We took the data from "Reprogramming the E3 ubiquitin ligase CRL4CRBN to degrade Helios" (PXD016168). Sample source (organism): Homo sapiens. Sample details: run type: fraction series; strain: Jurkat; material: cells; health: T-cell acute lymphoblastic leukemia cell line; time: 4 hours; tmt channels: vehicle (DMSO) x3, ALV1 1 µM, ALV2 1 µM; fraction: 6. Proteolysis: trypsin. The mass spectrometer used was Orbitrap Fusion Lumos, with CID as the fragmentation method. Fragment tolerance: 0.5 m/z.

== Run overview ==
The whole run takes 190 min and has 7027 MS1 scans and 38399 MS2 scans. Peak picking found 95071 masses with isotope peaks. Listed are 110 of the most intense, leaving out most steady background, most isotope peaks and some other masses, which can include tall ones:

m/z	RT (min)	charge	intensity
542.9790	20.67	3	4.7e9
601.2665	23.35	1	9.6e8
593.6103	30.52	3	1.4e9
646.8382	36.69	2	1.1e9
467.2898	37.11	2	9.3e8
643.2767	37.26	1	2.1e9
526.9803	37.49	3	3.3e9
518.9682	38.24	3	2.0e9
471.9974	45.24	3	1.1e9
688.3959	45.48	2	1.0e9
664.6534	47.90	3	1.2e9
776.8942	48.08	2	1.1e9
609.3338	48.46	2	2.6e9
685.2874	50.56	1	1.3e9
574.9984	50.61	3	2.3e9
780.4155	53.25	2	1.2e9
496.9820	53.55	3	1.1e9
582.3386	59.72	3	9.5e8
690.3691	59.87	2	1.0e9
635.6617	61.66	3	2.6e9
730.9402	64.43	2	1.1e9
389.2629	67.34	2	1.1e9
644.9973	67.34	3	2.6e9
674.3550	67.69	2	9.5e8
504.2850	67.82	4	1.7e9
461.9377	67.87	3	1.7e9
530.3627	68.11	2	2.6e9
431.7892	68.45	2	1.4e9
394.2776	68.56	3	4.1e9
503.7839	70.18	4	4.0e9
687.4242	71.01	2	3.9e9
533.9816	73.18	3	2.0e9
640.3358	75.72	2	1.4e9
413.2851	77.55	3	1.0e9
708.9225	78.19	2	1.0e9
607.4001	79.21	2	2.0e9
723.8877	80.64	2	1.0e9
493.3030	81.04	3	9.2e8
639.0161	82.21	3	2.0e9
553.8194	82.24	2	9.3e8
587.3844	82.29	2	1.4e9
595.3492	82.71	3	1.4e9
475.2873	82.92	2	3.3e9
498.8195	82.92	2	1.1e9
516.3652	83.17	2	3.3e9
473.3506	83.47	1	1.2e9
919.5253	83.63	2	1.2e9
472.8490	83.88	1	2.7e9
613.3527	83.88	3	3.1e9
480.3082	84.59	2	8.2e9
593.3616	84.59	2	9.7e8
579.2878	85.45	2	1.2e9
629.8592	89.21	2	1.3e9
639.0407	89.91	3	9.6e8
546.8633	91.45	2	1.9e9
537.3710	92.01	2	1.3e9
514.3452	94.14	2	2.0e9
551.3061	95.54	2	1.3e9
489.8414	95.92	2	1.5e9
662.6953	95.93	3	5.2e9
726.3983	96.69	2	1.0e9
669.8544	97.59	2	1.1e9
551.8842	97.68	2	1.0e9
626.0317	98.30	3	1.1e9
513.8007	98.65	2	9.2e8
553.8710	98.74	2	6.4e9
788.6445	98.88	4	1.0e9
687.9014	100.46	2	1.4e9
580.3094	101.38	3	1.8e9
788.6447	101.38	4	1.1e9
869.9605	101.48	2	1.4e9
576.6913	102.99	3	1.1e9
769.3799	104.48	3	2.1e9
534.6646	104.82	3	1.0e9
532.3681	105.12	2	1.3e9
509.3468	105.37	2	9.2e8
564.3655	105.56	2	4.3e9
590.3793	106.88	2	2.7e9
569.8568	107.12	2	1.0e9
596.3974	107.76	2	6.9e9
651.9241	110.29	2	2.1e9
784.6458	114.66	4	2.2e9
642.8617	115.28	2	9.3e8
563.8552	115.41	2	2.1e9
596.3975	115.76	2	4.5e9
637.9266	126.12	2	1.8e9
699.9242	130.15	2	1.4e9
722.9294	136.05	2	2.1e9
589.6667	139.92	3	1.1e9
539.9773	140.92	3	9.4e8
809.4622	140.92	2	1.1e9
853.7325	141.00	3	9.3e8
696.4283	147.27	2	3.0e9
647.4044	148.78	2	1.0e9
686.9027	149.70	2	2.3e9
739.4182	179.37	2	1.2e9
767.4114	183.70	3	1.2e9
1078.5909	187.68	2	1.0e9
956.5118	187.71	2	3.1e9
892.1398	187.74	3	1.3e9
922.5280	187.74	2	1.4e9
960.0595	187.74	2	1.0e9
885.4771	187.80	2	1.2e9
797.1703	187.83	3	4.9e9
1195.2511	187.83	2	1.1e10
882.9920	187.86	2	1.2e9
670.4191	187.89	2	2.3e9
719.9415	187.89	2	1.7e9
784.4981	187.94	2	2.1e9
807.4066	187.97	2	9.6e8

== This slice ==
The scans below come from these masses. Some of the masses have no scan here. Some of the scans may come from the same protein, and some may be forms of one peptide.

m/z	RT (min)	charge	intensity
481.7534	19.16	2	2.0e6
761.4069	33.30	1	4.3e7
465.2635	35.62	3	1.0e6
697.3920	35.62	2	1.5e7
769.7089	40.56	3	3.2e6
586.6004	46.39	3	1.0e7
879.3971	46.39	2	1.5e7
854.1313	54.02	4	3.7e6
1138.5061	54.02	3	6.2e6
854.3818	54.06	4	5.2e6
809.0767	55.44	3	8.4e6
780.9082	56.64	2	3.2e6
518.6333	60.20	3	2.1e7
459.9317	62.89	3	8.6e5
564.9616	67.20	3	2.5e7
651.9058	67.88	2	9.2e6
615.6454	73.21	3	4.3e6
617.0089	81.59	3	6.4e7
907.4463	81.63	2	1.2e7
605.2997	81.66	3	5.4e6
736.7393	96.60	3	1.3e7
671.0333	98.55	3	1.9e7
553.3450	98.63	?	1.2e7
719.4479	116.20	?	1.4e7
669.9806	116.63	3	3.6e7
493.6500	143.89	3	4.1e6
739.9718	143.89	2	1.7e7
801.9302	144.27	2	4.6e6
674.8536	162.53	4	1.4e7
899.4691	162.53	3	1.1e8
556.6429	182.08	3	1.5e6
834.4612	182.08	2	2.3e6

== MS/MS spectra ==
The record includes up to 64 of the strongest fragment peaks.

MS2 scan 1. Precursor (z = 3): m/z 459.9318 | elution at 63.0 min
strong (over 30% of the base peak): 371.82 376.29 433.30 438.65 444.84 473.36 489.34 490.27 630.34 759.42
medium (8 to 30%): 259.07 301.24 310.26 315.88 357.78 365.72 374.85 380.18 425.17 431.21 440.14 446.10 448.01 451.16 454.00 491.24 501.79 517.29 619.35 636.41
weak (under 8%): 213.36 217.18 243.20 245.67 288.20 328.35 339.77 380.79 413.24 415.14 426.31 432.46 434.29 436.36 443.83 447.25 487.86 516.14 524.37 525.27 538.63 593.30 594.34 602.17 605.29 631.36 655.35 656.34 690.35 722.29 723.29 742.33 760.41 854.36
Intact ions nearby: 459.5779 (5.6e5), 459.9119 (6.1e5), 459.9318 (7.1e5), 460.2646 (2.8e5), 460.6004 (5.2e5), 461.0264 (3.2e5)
Peak identities: 444.84 = b6(2+), 490.27 = y3, 473.36 = b7(2+), 433.30 = y2, 630.34 = b4, 759.42 = b5, 489.34 = a3, 376.29 = y1, 380.18 = b5(2+), 454.00 = precursor-H2O(3+), 517.29 = b3, 431.21 = y6(2+), 501.79 = b8(2+), 301.24 = y4-H2O(2+), 310.26 = y4(2+), 365.72 = y5-H2O(2+), 619.35 = y4, 374.85 = y5(2+), 315.88 = b4(2+), 491.24 = y3+i, 760.41 = b5+i, 434.29 = y2+i, 631.36 = b4+i, 245.67 = y3(2+), 217.18 = y2(2+)
Peptide candidates:
1) (tmt)-MGVLEEGGK(tmt) | 99%
Source protein: G patch domain-containing protein 4 (GPATCH4, Q5T3I0)

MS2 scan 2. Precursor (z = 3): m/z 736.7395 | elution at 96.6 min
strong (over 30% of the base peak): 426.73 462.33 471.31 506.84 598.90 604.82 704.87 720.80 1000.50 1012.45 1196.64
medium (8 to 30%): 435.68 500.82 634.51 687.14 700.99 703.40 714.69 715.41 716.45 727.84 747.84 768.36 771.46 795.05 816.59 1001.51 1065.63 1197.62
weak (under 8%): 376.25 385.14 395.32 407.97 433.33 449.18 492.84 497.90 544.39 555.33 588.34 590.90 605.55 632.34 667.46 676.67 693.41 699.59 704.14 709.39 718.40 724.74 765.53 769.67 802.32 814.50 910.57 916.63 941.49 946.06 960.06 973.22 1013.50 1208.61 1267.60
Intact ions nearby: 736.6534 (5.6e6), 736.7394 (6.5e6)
Peak identities: 506.84 = b8(2+), 1196.64 = y11, 1000.50 = y9, 720.80 = y14(2+), 598.90 = y11(2+), 604.82 = b10(2+), 471.31 = b7(2+), 1012.45 = b8, 500.82 = y9(2+), 1197.62 = y11+i, 634.51 = y12(2+), 435.68 = b6(2+), 1001.51 = y9+i, 1013.50 = b8+i, 941.49 = b7, 802.32 = y7, 555.33 = b9(2+), 1208.61 = b10, 385.14 = b5(2+), 910.57 = b16(2+), 1267.60 = y12, 588.34 = y5, 960.06 = b17(2+)
Peptide candidates:
1) (tmt)-MHSLATAAPVPTTLAQVDR | 99%
Source protein: CCR4-NOT transcription complex subunit 9 (CNOT9, Q92600)

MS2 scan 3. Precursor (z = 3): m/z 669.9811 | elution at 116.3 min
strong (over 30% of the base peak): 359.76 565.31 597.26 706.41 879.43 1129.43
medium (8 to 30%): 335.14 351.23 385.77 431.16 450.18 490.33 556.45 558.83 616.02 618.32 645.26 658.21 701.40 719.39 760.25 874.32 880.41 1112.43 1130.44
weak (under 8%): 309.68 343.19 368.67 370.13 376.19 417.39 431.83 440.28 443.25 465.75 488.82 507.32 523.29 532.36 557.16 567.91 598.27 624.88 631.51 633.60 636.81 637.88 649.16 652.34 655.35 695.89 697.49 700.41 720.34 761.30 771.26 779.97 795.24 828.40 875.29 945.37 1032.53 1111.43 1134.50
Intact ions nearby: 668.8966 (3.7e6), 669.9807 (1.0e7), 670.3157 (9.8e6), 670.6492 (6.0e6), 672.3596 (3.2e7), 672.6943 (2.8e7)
Peak identities: 565.31 = y9(2+), 879.43 = b5, 706.41 = b10(2+), 1129.43 = y9, 597.26 = y4, 874.32 = y6, 558.83 = b8-H2O(2+), 719.39 = b4, 645.26 = y10(2+), 618.32 = b3, 760.25 = y5, 880.41 = b5+i, 1130.44 = y9+i, 701.40 = b4-H2O, 450.18 = y3, 490.33 = b2, 616.02 = b9-H2O(2+), 1112.43 = y9-NH3, 335.14 = y2, 523.29 = b7-H2O(2+), 779.97 = b11(2+), 945.37 = y7, 532.36 = b7(2+), 624.88 = b9(2+), 875.29 = y6+i, 343.19 = b1, 1111.43 = y9-H2O, 720.34 = b4+i, 598.27 = y4+i, 828.40 = b12-H2O(2+), 1032.53 = y8, 761.30 = y5+i, 1134.50 = b8, 567.91 = b8(2+), 695.89 = y11(2+)
Peptide candidates:
1) (tmt)-IFQTC(cam)PSANYFDC(cam)R | 99%
Source protein: Proteasome subunit alpha type-1 (PSMA1, P25786)

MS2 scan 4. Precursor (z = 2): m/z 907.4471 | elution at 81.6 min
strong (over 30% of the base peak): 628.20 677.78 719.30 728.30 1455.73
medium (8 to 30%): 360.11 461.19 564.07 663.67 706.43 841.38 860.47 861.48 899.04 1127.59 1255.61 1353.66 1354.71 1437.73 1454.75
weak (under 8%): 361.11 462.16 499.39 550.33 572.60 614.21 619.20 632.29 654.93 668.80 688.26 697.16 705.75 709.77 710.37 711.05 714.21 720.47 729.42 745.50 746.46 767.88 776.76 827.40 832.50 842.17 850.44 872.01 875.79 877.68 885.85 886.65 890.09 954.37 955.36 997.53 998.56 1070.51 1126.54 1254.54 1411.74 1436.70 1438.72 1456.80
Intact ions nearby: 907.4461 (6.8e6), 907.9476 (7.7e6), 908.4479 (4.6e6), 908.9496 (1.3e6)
Peak identities: 677.78 = b10(2+), 728.30 = b11(2+), 628.20 = b9(2+), 841.38 = b13(2+), 1437.73 = b11-NH3, 360.11 = y3, 564.07 = b8(2+), 1454.75 = b11, 461.19 = y4, 860.47 = b6, 1353.66 = b10, 1126.54 = b8, 997.53 = b7, 1436.70 = b11-H2O, 745.50 = b5, 614.21 = b4-H2O, 361.11 = y3+i, 832.50 = a6, 1254.54 = b9, 462.16 = y4+i, 954.37 = y8, 746.46 = b5+i, 1438.72 = b11-NH3+i, 688.26 = y6
Peptide candidates:
1) (tmt)-GLTMLDHEQVTPED | 99%
Source protein: SUMO-activating enzyme subunit 1 (SAE1, Q9UBE0)

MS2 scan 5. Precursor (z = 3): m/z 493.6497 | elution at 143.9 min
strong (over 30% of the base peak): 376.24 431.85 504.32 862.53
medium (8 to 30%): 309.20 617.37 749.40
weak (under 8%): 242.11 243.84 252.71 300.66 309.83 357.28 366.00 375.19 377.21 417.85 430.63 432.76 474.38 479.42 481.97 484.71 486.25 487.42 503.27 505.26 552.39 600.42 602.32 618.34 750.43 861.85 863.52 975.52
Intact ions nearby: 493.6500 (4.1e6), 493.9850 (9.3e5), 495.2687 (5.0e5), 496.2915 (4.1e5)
Peak identities: 431.85 = b6(2+), 504.32 = y2, 862.53 = b6, 376.24 = y1, 749.40 = b5, 309.20 = y3(2+), 617.37 = y3, 863.52 = b6+i, 375.19 = b5(2+), 552.39 = b8(2+), 505.26 = y2+i, 252.71 = y2(2+), 479.42 = b7-H2O(2+), 975.52 = b7, 600.42 = y3-NH3, 750.43 = b5+i, 377.21 = y1+i, 618.34 = y3+i, 602.32 = b4
Peptide candidates:
1) (tmt)-TVATFILQK(tmt) | 99%
Source protein: CCR4-NOT transcription complex subunit 9 (CNOT9, Q92600)

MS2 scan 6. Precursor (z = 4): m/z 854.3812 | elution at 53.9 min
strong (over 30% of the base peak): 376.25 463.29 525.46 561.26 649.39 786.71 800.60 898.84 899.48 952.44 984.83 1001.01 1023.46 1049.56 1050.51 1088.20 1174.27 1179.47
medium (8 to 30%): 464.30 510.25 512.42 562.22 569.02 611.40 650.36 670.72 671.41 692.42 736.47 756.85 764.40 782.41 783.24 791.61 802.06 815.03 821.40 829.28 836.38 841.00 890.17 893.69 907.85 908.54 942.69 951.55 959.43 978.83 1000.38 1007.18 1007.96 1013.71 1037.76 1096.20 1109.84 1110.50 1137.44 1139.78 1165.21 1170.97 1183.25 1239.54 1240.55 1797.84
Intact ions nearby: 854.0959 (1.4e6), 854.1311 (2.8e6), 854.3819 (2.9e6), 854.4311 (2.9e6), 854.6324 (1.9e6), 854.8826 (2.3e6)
Peak identities: 463.29 = y2, 525.46 = y7(2+), 800.60 = y12(2+), 649.39 = y3, 898.84 = b16-H2O(2+), 1049.56 = y7, 1174.27 = b21-H2O(2+), 1088.20 = y17(2+), 952.44 = y6 or b8, 1023.46 = b9, 1050.51 = y7+i, 376.25 = y1, 1183.25 = b21(2+), 1239.54 = b11, 951.55 = b17(2+), 893.69 = y14(2+), 692.42 = y10(2+), 1037.76 = y16(2+), 569.02 = y8(2+), 1139.78 = b20(2+), 764.40 = y4, 512.42 = b9(2+), 650.36 = y3+i, 1096.20 = b19(2+), 756.85 = y11(2+), 1240.55 = b11+i, 815.03 = b14(2+), 464.30 = y2+i, 907.85 = b16(2+), 736.47 = b6, 1110.50 = b10
Peptide candidates:
1) (tmt)-SSSSASSEASETC(cam)QSVSEC(cam)SSPTSDWSK(tmt) selected as M+1 | 99%
Source protein: Protein MTSS 2 (MTSS2, Q765P7)

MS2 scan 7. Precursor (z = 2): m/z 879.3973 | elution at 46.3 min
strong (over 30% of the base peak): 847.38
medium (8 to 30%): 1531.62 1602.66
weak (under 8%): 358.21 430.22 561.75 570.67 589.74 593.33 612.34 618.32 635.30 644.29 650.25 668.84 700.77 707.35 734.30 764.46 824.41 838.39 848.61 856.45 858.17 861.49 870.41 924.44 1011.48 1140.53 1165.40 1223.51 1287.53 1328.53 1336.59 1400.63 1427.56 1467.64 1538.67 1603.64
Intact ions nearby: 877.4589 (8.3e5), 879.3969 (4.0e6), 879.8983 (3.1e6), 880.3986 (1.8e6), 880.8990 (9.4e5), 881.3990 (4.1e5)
Peak identities: 1602.66 = b13, 1531.62 = b12, 1140.53 = b9, 1400.63 = b11, 924.44 = b7, 593.33 = b3, 870.41 = precursor-H2O(2+), 1287.53 = b10, 430.22 = b2, 1165.40 = y11, 1328.53 = y12, 1011.48 = b8, 618.32 = y5, 707.35 = b5, 358.21 = y3, 1603.64 = b13+i
Peptide candidates:
1) (tmt)-TVYGGGC(cam)SEM(ox)LMAH | 99%
Source protein: T-complex protein 1 subunit beta (CCT2, P78371)

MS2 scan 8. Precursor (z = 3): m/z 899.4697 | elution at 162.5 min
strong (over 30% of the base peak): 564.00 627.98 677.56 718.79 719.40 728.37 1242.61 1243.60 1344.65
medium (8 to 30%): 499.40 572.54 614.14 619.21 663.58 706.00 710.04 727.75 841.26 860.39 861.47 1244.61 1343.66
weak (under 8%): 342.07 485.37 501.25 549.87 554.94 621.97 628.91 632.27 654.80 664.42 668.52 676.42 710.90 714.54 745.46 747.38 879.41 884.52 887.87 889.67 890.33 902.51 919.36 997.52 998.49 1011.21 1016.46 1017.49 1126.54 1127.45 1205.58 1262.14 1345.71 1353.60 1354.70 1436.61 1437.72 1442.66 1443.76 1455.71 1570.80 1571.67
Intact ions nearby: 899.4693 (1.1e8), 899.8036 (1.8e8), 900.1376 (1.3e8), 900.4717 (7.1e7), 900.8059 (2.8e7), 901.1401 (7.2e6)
Compared with scan 4, this peptide measures about 882.51 Da heavier. Recurring here: scan 4's b6, b7, b8, b8(2+), b9(2+), b10, b10(2+) and b11(2+). Moved by the same mass: that scan's y3 to 1242.61 (y11 here), y4 to 1343.66 (y12 here), y6 to 1570.80 (y14 here).
Peak identities: 627.98 = b9(2+), 677.56 = b10(2+), 1242.61 = y11, 718.79 = b11-H2O(2+), 564.00 = b8(2+), 728.37 = b11(2+), 1343.66 = y12, 860.39 = b6, 614.14 = b4-H2O, 663.58 = y12-H2O(2+), 861.47 = b6+i, 841.26 = b13(2+) or y15-H2O(2+), 499.40 = b7(2+), 1127.45 = y10-H2O, 1016.46 = y9, 1442.66 = y13, 1443.76 = y13+i, 1126.54 = b8, 621.97 = y11(2+), 997.52 = b7, 884.52 = y8-NH3, 1353.60 = b10, 745.46 = b5, 501.25 = b3, 1354.70 = b10+i, 1437.72 = b11-NH3, 1011.21 = b17(2+), 676.42 = y5, 632.27 = b4, 1570.80 = y14, 747.38 = y6
Peptide candidates:
1) (tmt)-GLTMLDHEQVTPEDPGAQFLIR | 99%
Source protein: SUMO-activating enzyme subunit 1 (SAE1, Q9UBE0)

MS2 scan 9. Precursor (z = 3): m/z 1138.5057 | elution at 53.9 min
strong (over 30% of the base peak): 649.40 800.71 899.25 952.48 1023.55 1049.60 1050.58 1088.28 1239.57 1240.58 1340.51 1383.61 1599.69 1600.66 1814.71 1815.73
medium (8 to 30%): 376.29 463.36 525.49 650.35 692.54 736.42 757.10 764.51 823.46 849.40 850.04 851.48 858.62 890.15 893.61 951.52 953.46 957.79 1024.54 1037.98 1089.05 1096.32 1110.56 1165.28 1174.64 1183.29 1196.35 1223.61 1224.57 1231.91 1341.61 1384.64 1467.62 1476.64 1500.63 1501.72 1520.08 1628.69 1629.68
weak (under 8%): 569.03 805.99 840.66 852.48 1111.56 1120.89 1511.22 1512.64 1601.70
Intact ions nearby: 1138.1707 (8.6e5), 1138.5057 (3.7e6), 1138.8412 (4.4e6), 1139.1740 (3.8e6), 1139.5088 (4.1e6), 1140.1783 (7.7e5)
Peak identities: 1049.60 = y7, 1088.28 = y17(2+), 1239.57 = b11, 1050.58 = y7+i, 800.71 = y12(2+), 1383.61 = y10, 1599.69 = y12, 1815.73 = b16+i, 1023.55 = b9, 1814.71 = b16, 1600.66 = y12+i, 649.40 = y3, 1240.58 = b11+i, 952.48 = y6 or b8, 1340.51 = b12, 1196.35 = y19(2+), 1223.61 = y9, 1384.64 = y10+i, 893.61 = y14(2+), 851.48 = y5, 1628.69 = b14, 1520.08 = b27(2+), 1231.91 = y20(2+) or b22(2+), 463.36 = y2, 1024.54 = b9+i, 1110.56 = b10, 692.54 = y10(2+), 1224.57 = y9+i, 1629.68 = b14+i, 1096.32 = b19(2+), 1341.61 = b12+i, 764.51 = y4, 1501.72 = b13+i, 650.35 = y3+i, 525.49 = y7(2+), 1183.29 = b21(2+), 1500.63 = b13, 736.42 = b6, 858.62 = b15(2+), 849.40 = b15-H2O(2+), 957.79 = y15(2+), 376.29 = y1, 823.46 = b7, 951.52 = b17(2+), 757.10 = y11(2+), 1512.64 = y11, 1111.56 = b10+i, 852.48 = y5+i, 805.99 = b14-H2O(2+), 569.03 = y8(2+)
Peptide candidates:
1) (tmt)-SSSSASSEASETC(cam)QSVSEC(cam)SSPTSDWSK(tmt) | 99%
Source protein: Protein MTSS 2 (MTSS2, Q765P7)

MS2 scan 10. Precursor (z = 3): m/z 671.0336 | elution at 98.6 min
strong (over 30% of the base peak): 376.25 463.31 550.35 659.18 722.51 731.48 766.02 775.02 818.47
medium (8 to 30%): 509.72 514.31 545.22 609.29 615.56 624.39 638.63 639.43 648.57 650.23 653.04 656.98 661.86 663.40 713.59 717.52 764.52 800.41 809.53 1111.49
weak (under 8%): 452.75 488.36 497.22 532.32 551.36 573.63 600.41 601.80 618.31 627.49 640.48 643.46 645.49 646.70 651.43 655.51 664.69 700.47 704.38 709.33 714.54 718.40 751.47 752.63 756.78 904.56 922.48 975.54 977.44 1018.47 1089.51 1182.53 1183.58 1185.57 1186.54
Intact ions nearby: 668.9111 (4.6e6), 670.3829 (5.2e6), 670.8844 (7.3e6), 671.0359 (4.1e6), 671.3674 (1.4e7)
Peak identities: 550.35 = y3, 722.51 = b13-H2O(2+), 731.48 = b13(2+), 463.31 = y2, 775.02 = b14(2+), 376.25 = y1, 818.47 = b15(2+), 766.02 = b14-H2O(2+), 809.53 = b15-H2O(2+), 663.40 = y4, 624.39 = b11(2+), 509.72 = b8(2+), 615.56 = b11-H2O(2+), 764.52 = y5, 922.48 = y7, 551.36 = y3+i, 645.49 = y4-H2O, 1089.51 = b9, 1018.47 = b8, 532.32 = y3-H2O, 904.56 = y7-H2O, 497.22 = y8(2+)
Peptide candidates:
1) FRQDLMNIAGTTLSSK(tmt) | 99%
Source protein: T-complex protein 1 subunit beta (CCT2, P78371)

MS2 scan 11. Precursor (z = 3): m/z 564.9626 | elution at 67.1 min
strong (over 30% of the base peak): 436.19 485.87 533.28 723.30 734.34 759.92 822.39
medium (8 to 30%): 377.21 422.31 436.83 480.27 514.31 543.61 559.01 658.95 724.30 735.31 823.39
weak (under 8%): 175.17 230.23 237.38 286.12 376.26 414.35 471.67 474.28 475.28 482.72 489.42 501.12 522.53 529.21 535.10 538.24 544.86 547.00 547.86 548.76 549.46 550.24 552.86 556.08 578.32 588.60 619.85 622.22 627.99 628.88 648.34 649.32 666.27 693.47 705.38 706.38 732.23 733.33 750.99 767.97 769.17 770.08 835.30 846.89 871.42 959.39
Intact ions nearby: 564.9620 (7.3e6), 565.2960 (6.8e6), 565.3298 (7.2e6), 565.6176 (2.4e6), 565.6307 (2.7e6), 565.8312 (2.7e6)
Peak identities: 436.19 = b5(2+), 723.30 = y6, 734.34 = b4, 822.39 = y7, 485.87 = b6(2+), 759.92 = b11(2+), 480.27 = y8(2+), 514.31 = b7(2+), 724.30 = y6+i, 559.01 = precursor-H2O(3+), 823.39 = y7+i, 735.31 = b4+i, 658.95 = y11(2+), 377.21 = b1, 666.27 = y5, 538.24 = y4, 578.32 = b8(2+), 871.42 = b5, 628.88 = b9(2+), 175.17 = y1, 959.39 = y8, 648.34 = y5-H2O, 474.28 = b2
Peptide candidates:
1) (tmt)-FPPYHVGQTFDR | 99%
Source protein: Y-box-binding protein 3 (YBX3, P16989)

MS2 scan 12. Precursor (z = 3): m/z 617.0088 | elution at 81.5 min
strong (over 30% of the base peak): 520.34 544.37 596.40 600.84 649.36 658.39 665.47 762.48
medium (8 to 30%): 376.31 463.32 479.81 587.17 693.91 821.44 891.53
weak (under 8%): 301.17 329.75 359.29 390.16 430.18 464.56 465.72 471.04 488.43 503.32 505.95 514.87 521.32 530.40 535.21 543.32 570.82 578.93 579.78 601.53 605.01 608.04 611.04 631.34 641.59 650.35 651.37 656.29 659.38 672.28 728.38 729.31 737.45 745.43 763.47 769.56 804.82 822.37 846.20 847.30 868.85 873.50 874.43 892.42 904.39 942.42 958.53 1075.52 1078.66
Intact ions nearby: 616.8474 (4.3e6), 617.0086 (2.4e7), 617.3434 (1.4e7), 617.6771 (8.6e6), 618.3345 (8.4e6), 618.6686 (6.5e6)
Peak identities: 544.37 = b7(2+), 596.40 = y8(2+), 658.39 = b4, 665.47 = b9(2+), 649.36 = y4, 520.34 = y3, 600.84 = b8(2+), 762.48 = y5, 479.81 = b6(2+), 587.17 = y8-H2O(2+), 891.53 = y6, 821.44 = b5, 693.91 = b10(2+), 463.32 = y2, 376.31 = y1, 659.38 = b4+i, 514.87 = y7(2+), 631.34 = y4-H2O, 521.32 = y3+i, 737.45 = b11(2+), 543.32 = b3, 763.47 = y5+i, 874.43 = y6-NH3, 958.53 = b6, 650.35 = y4+i, 873.50 = y6-H2O, 359.29 = y1-NH3, 892.42 = y6+i, 822.37 = b5+i
Peptide candidates:
1) (tmt)-ISLDYHEIEGSK(tmt) | 99%
Source protein: Intermembrane lipid transfer protein VPS13C (VPS13C, Q709C8)

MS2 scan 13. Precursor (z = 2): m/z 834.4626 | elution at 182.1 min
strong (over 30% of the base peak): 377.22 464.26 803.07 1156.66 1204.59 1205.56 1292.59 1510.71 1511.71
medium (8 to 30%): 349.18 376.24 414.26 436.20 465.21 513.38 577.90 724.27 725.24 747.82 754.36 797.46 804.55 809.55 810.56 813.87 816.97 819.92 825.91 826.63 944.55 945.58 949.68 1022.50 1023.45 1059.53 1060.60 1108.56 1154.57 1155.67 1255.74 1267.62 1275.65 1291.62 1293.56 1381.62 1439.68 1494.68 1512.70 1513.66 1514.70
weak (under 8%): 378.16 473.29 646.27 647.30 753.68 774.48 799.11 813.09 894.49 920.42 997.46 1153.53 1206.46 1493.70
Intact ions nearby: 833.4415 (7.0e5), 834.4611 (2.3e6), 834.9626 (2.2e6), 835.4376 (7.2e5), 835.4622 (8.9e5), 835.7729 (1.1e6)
Peak identities: 1204.59 = y10, 464.26 = b2, 377.22 = b1, 724.27 = b4, 1291.62 = y11, 349.18 = a1, 436.20 = a2, 465.21 = b2+i, 1022.50 = b7, 944.55 = y8, 378.16 = b1+i, 1493.70 = b11, 774.48 = y6, 1153.53 = b8, 894.49 = b6
Peptide candidates:
1) (tmt)-FSPYLGQMINLR | 99%
Source protein: Melanoma antigen preferentially expressed in tumors (PRAME, P78395)

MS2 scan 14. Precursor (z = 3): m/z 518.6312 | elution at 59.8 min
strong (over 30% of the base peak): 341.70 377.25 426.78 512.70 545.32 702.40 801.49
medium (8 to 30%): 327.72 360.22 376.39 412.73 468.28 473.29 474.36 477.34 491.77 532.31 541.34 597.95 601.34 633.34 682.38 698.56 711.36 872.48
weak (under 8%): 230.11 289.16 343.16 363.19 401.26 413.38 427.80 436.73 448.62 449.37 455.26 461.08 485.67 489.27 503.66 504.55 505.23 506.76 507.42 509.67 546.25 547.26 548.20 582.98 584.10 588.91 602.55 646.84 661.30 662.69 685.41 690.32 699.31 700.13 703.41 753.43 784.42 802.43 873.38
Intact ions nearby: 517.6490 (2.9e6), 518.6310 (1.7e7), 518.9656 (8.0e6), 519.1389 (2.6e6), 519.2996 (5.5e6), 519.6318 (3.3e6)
Peak identities: 377.25 = b5(2+), 341.70 = b4(2+), 702.40 = y6, 426.78 = b6(2+), 512.70 = precursor-H2O(3+), 801.49 = y7, 545.32 = b3, 601.34 = y5, 468.28 = b7-H2O(2+), 872.48 = y8, 473.29 = y4, 477.34 = b7(2+), 360.22 = y3, 682.38 = b4, 633.34 = b10(2+), 703.41 = y6+i, 802.43 = y7+i, 753.43 = b5, 289.16 = y2, 546.25 = b3+i, 873.38 = y8+i, 436.73 = y8(2+), 455.26 = y4-H2O, 401.26 = y7(2+)
Peptide candidates:
1) (tmt)-LMAHAVTQLANR | 99%
Source protein: T-complex protein 1 subunit beta (CCT2, P78371)

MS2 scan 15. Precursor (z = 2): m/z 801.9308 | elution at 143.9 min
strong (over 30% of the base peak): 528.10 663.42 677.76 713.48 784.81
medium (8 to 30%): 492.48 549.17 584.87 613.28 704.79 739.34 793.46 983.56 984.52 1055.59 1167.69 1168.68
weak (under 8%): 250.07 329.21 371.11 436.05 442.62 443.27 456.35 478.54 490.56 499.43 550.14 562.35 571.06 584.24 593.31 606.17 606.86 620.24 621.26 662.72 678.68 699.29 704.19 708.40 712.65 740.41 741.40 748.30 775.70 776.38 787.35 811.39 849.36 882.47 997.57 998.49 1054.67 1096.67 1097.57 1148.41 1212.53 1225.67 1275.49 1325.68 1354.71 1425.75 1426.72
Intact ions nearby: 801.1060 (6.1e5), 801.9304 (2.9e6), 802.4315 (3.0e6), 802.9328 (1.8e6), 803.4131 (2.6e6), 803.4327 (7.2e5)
Peak identities: 677.76 = b11(2+), 528.10 = b8(2+), 613.28 = b10(2+), 492.48 = b7(2+), 983.56 = b7, 549.17 = y5, 1167.69 = b9, 620.24 = y6, 1054.67 = b8, 593.31 = b3, 740.41 = b4, 456.35 = b2, 550.14 = y5+i, 776.38 = y8, 250.07 = y2, 436.05 = y4
Peptide candidates:
1) (tmt)-LIHFSGVALGEAC(cam) | 99%
Source protein: T-complex protein 1 subunit beta (CCT2, P78371)

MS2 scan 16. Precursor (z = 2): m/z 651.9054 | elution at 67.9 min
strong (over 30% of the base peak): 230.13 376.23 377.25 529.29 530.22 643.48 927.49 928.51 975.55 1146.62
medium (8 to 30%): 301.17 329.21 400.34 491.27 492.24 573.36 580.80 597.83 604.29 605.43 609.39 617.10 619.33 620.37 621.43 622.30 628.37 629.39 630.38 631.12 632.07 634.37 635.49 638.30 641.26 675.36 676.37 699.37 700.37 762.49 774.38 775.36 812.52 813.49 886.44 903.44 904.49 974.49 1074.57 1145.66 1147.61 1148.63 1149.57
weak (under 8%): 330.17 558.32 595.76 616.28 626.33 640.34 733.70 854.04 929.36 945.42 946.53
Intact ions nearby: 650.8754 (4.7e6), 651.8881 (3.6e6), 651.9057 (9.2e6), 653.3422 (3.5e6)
Peak identities: 376.23 = y1, 529.29 = b3, 377.25 = y1+i, 927.49 = b7, 628.37 = b4, 675.36 = y4, 329.21 = b1, 491.27 = y2, 699.37 = b5, 974.49 = y7, 604.29 = y3, 774.38 = y5, 812.52 = b6, 400.34 = b2, 301.17 = a1, 886.44 = y6-NH3, 903.44 = y6
Peptide candidates:
1) (tmt)-VAEVALDK(tmt) | 99%
Source protein: Thialysine N-epsilon-acetyltransferase (SAT2, Q96F10)

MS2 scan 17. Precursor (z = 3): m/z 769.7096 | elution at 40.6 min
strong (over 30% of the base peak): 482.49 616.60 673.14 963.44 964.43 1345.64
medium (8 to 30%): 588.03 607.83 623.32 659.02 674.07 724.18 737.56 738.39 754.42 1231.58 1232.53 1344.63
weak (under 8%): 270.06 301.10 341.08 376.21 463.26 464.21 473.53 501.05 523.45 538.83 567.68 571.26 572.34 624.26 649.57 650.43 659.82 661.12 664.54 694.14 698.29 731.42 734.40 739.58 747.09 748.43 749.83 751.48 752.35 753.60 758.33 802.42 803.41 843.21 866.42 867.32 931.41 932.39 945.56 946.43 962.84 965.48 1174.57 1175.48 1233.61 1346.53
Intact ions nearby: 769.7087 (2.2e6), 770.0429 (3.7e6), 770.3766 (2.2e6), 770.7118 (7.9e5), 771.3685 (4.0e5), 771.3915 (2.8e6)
Peak identities: 482.49 = y7(2+), 673.14 = b10(2+), 963.44 = y7, 616.60 = b9(2+), 1344.63 = b10, 588.03 = b8(2+), 623.32 = y3, 1231.58 = b9, 463.26 = y2, 931.41 = b6, 751.48 = y5, 571.26 = b3, 802.42 = b5, 731.42 = b4, 752.35 = y5+i, 624.26 = y3+i, 464.21 = y2+i, 538.83 = y8(2+), 753.60 = y12(2+), 866.42 = y6, 803.41 = b5+i, 1174.57 = b8, 572.34 = b3+i
Peptide candidates:
1) (tmt)-QNVC(cam)AENEGIPDGAC(cam)SK(tmt) | 99%
Source protein: P2X purinoceptor 5 (P2RX5, Q93086)

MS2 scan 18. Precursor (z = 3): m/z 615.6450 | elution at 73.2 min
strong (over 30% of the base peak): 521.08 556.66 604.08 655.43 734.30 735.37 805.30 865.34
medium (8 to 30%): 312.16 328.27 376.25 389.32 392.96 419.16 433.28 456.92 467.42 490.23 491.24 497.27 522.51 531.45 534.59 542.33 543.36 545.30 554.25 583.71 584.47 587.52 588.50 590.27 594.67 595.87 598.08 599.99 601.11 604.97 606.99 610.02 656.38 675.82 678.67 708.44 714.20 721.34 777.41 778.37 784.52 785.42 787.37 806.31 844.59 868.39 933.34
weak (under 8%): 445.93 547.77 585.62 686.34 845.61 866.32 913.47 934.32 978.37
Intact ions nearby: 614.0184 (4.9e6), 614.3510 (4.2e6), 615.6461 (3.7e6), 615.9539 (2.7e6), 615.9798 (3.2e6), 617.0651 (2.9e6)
Peak identities: 556.66 = b8(2+), 521.08 = b7(2+), 734.30 = y6, 655.43 = b4, 805.30 = y7, 778.37 = b12(2+), 784.52 = b5, 531.45 = y9(2+), 542.33 = b3, 490.23 = y4, 419.16 = y3, 933.34 = y8, 467.42 = y8(2+)
Peptide candidates:
1) (tmt)-IQALQ(deam)QQADEAEDR | 75%
2) (tmt)-IQ(deam)ALQQQADEAEDR | 15%
The doubt is over which residue is modified.
Source protein: Tropomyosin alpha-4 chain (TPM4, P67936)

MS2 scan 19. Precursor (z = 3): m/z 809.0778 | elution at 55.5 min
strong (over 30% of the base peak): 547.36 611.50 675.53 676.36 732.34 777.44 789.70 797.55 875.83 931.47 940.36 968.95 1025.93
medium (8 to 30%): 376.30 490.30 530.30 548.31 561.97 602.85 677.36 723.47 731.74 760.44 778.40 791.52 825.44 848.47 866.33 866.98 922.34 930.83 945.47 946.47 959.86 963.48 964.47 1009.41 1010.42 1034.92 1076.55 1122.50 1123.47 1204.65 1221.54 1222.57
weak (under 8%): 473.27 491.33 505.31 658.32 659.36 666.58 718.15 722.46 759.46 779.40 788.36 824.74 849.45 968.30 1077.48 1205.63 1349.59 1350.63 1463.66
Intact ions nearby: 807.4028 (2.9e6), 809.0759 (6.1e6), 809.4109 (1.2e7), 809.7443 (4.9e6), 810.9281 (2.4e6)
Peak identities: 940.36 = b18(2+), 547.36 = y3, 875.83 = b17(2+), 675.53 = b13(2+), 1025.93 = b20(2+), 676.36 = y4, 732.34 = b14(2+), 968.95 = b19(2+), 611.50 = b12(2+), 777.44 = y5, 789.70 = b15(2+), 548.31 = y3+i, 963.48 = y7, 1221.54 = b12, 490.30 = y2, 530.30 = y3-NH3, 561.97 = b11(2+), 376.30 = y1, 677.36 = y4+i, 778.40 = y5+i, 1122.50 = b11, 1009.41 = b10, 930.83 = b18-H2O(2+), 1010.42 = b10+i, 1123.47 = b11+i, 848.47 = y6, 946.47 = y7-NH3, 760.44 = y5-NH3, 945.47 = y7-H2O, 1204.65 = y9, 866.33 = b17-H2O(2+), 1076.55 = y8, 824.74 = b16(2+), 659.36 = y4-NH3, 491.33 = y2+i, 473.27 = y2-NH3, 1205.63 = y9+i, 759.46 = y5-H2O, 658.32 = y4-H2O, 849.45 = y6+i, 1349.59 = b13, 505.31 = b10(2+)
Peptide candidates:
1) NPNASHSDSVLVQIDATEGNK(tmt) | 99%
Source protein: Intermembrane lipid transfer protein VPS13C (VPS13C, Q709C8)

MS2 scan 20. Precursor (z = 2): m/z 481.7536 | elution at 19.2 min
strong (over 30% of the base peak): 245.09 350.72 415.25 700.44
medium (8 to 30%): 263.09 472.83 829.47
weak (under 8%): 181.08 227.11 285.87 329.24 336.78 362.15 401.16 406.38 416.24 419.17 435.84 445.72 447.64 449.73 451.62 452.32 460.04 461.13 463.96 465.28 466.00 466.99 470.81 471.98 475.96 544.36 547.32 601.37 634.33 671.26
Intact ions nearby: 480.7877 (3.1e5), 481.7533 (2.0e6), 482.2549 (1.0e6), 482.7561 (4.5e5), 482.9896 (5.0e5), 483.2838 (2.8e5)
Peak identities: 700.44 = b5, 245.09 = y2-H2O, 263.09 = y2, 472.83 = precursor-H2O(2+), 829.47 = b6, 601.37 = b4, 544.36 = b3, 416.24 = b2, 329.24 = b1, 547.32 = y5, 362.15 = y3
Peptide candidates:
1) (tmt)-VSQGVED | 99%
Source protein: SUMO-activating enzyme subunit 1 (SAE1, Q9UBE0)

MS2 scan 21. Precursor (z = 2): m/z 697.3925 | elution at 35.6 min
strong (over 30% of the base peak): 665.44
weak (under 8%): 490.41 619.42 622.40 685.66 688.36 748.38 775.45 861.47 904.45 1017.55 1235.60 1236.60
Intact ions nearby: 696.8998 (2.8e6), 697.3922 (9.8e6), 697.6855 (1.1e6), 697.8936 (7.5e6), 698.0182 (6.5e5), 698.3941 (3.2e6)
Compared with scan 1, this peptide measures about 16.00 Da heavier. Shared peaks include scan 1's y3 and y4. Moved by the same mass: that scan's b5 to 775.45.
Peak identities: 619.42 = y4, 490.41 = y3, 861.47 = y6, 775.45 = b5, 904.45 = b6
Peptide candidates:
1) (tmt)-M(ox)GVLEEGGK(tmt) | 90%
Source protein: G patch domain-containing protein 4 (GPATCH4, Q5T3I0)

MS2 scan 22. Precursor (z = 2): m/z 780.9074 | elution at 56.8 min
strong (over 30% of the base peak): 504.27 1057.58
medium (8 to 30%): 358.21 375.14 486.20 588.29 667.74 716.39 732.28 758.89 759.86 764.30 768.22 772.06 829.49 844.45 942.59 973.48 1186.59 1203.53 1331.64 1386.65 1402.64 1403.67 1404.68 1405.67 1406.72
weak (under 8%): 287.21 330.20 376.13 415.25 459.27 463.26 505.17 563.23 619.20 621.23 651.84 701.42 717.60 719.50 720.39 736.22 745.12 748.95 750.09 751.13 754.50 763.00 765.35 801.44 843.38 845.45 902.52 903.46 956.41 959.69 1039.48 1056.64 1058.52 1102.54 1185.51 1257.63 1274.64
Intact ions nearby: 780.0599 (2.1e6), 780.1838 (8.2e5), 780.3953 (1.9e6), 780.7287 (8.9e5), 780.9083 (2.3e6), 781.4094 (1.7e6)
Peak identities: 1057.58 = b8, 504.27 = y4, 1386.65 = b11, 1186.59 = b9, 829.49 = b6, 716.39 = b5, 772.06 = precursor-H2O(2+), 942.59 = b7, 588.29 = b4, 375.14 = y3, 973.48 = y8, 1203.53 = y10, 358.21 = b2, 486.20 = y4-H2O, 732.28 = y6, 619.20 = y5, 1257.63 = b10, 1102.54 = y9, 459.27 = b3, 801.44 = a6, 1058.52 = b8+i, 1274.64 = y11, 330.20 = a2, 1039.48 = b8-H2O, 956.41 = y8-NH3, 505.17 = y4+i, 1185.51 = y10-H2O, 287.21 = b1, 376.13 = y3+i
Peptide candidates:
1) (tmt)-GATQ(deam)QILDEAER | 99%
Source protein: T-complex protein 1 subunit beta (CCT2, P78371)

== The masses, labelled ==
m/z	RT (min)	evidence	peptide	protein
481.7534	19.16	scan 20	(tmt)-VSQGVED	SAE1
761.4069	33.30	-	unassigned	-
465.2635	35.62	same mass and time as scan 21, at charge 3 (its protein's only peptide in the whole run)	(tmt)-M(ox)GVLEEGGK(tmt)	GPATCH4 (rests on one peptide)
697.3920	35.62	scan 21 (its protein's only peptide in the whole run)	(tmt)-M(ox)GVLEEGGK(tmt)	GPATCH4 (rests on one peptide)
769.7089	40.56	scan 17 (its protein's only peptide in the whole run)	(tmt)-QNVC(cam)AENEGIPDGAC(cam)SK(tmt)	P2RX5 (rests on one peptide)
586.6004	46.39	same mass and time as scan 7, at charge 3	(tmt)-TVYGGGC(cam)SEM(ox)LMAH	CCT2
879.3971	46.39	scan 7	(tmt)-TVYGGGC(cam)SEM(ox)LMAH	CCT2
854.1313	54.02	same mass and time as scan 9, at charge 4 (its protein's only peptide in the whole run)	(tmt)-SSSSASSEASETC(cam)QSVSEC(cam)SSPTSDWSK(tmt)	MTSS2 (rests on one peptide)
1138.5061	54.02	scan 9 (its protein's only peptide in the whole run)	(tmt)-SSSSASSEASETC(cam)QSVSEC(cam)SSPTSDWSK(tmt)	MTSS2 (rests on one peptide)
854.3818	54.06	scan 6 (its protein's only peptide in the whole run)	(tmt)-SSSSASSEASETC(cam)QSVSEC(cam)SSPTSDWSK(tmt) selected as M+1	MTSS2 (rests on one peptide)
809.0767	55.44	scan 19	NPNASHSDSVLVQIDATEGNK(tmt)	VPS13C
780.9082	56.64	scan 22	(tmt)-GATQ(deam)QILDEAER	CCT2
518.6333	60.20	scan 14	(tmt)-LMAHAVTQLANR	CCT2
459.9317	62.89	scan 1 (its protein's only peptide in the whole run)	(tmt)-MGVLEEGGK(tmt)	GPATCH4 (rests on one peptide)
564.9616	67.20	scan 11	(tmt)-FPPYHVGQTFDR	YBX3
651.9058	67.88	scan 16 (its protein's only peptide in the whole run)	(tmt)-VAEVALDK(tmt)	SAT2 (rests on one peptide)
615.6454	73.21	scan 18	(tmt)-IQALQ(deam)QQADEAEDR (site uncertain)	TPM4
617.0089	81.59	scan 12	(tmt)-ISLDYHEIEGSK(tmt)	VPS13C
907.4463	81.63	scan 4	(tmt)-GLTMLDHEQVTPED	SAE1
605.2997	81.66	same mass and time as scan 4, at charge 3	(tmt)-GLTMLDHEQVTPED	SAE1
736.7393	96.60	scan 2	(tmt)-MHSLATAAPVPTTLAQVDR	CNOT9
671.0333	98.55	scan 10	FRQDLMNIAGTTLSSK(tmt)	CCT2
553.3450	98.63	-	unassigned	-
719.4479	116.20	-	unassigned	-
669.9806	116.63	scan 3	(tmt)-IFQTC(cam)PSANYFDC(cam)R	PSMA1
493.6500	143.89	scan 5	(tmt)-TVATFILQK(tmt)	CNOT9
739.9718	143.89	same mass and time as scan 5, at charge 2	(tmt)-TVATFILQK(tmt)	CNOT9
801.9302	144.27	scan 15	(tmt)-LIHFSGVALGEAC(cam)	CCT2
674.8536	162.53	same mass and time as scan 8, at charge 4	(tmt)-GLTMLDHEQVTPEDPGAQFLIR	SAE1
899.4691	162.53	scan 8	(tmt)-GLTMLDHEQVTPEDPGAQFLIR	SAE1
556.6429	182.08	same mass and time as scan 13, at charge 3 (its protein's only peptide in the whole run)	(tmt)-FSPYLGQMINLR	PRAME (rests on one peptide)
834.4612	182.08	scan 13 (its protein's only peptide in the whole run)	(tmt)-FSPYLGQMINLR	PRAME (rests on one peptide)

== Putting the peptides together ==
- Scans 2 and 5: 2 peptides of CCR4-NOT transcription complex subunit 9 (CNOT9, Q92600). These scans cover residues 1-19 and 180-188 of its 299 residues.
- Scans 4, 8 and 20: 3 peptides of SUMO-activating enzyme subunit 1 (SAE1, Q9UBE0). These scans cover residues 62-83 and 184-190 of its 346 residues.
- Scans 7, 10, 14, 15 and 22: 5 peptides of T-complex protein 1 subunit beta (CCT2, P78371). These scans cover residues 155-170, 359-371, 377-388 and 406-427 of its 535 residues.
- Scans 12 and 19: 2 peptides of Intermembrane lipid transfer protein VPS13C (VPS13C, Q709C8). These scans cover residues 962-973 and 2517-2537 of its 3753 residues.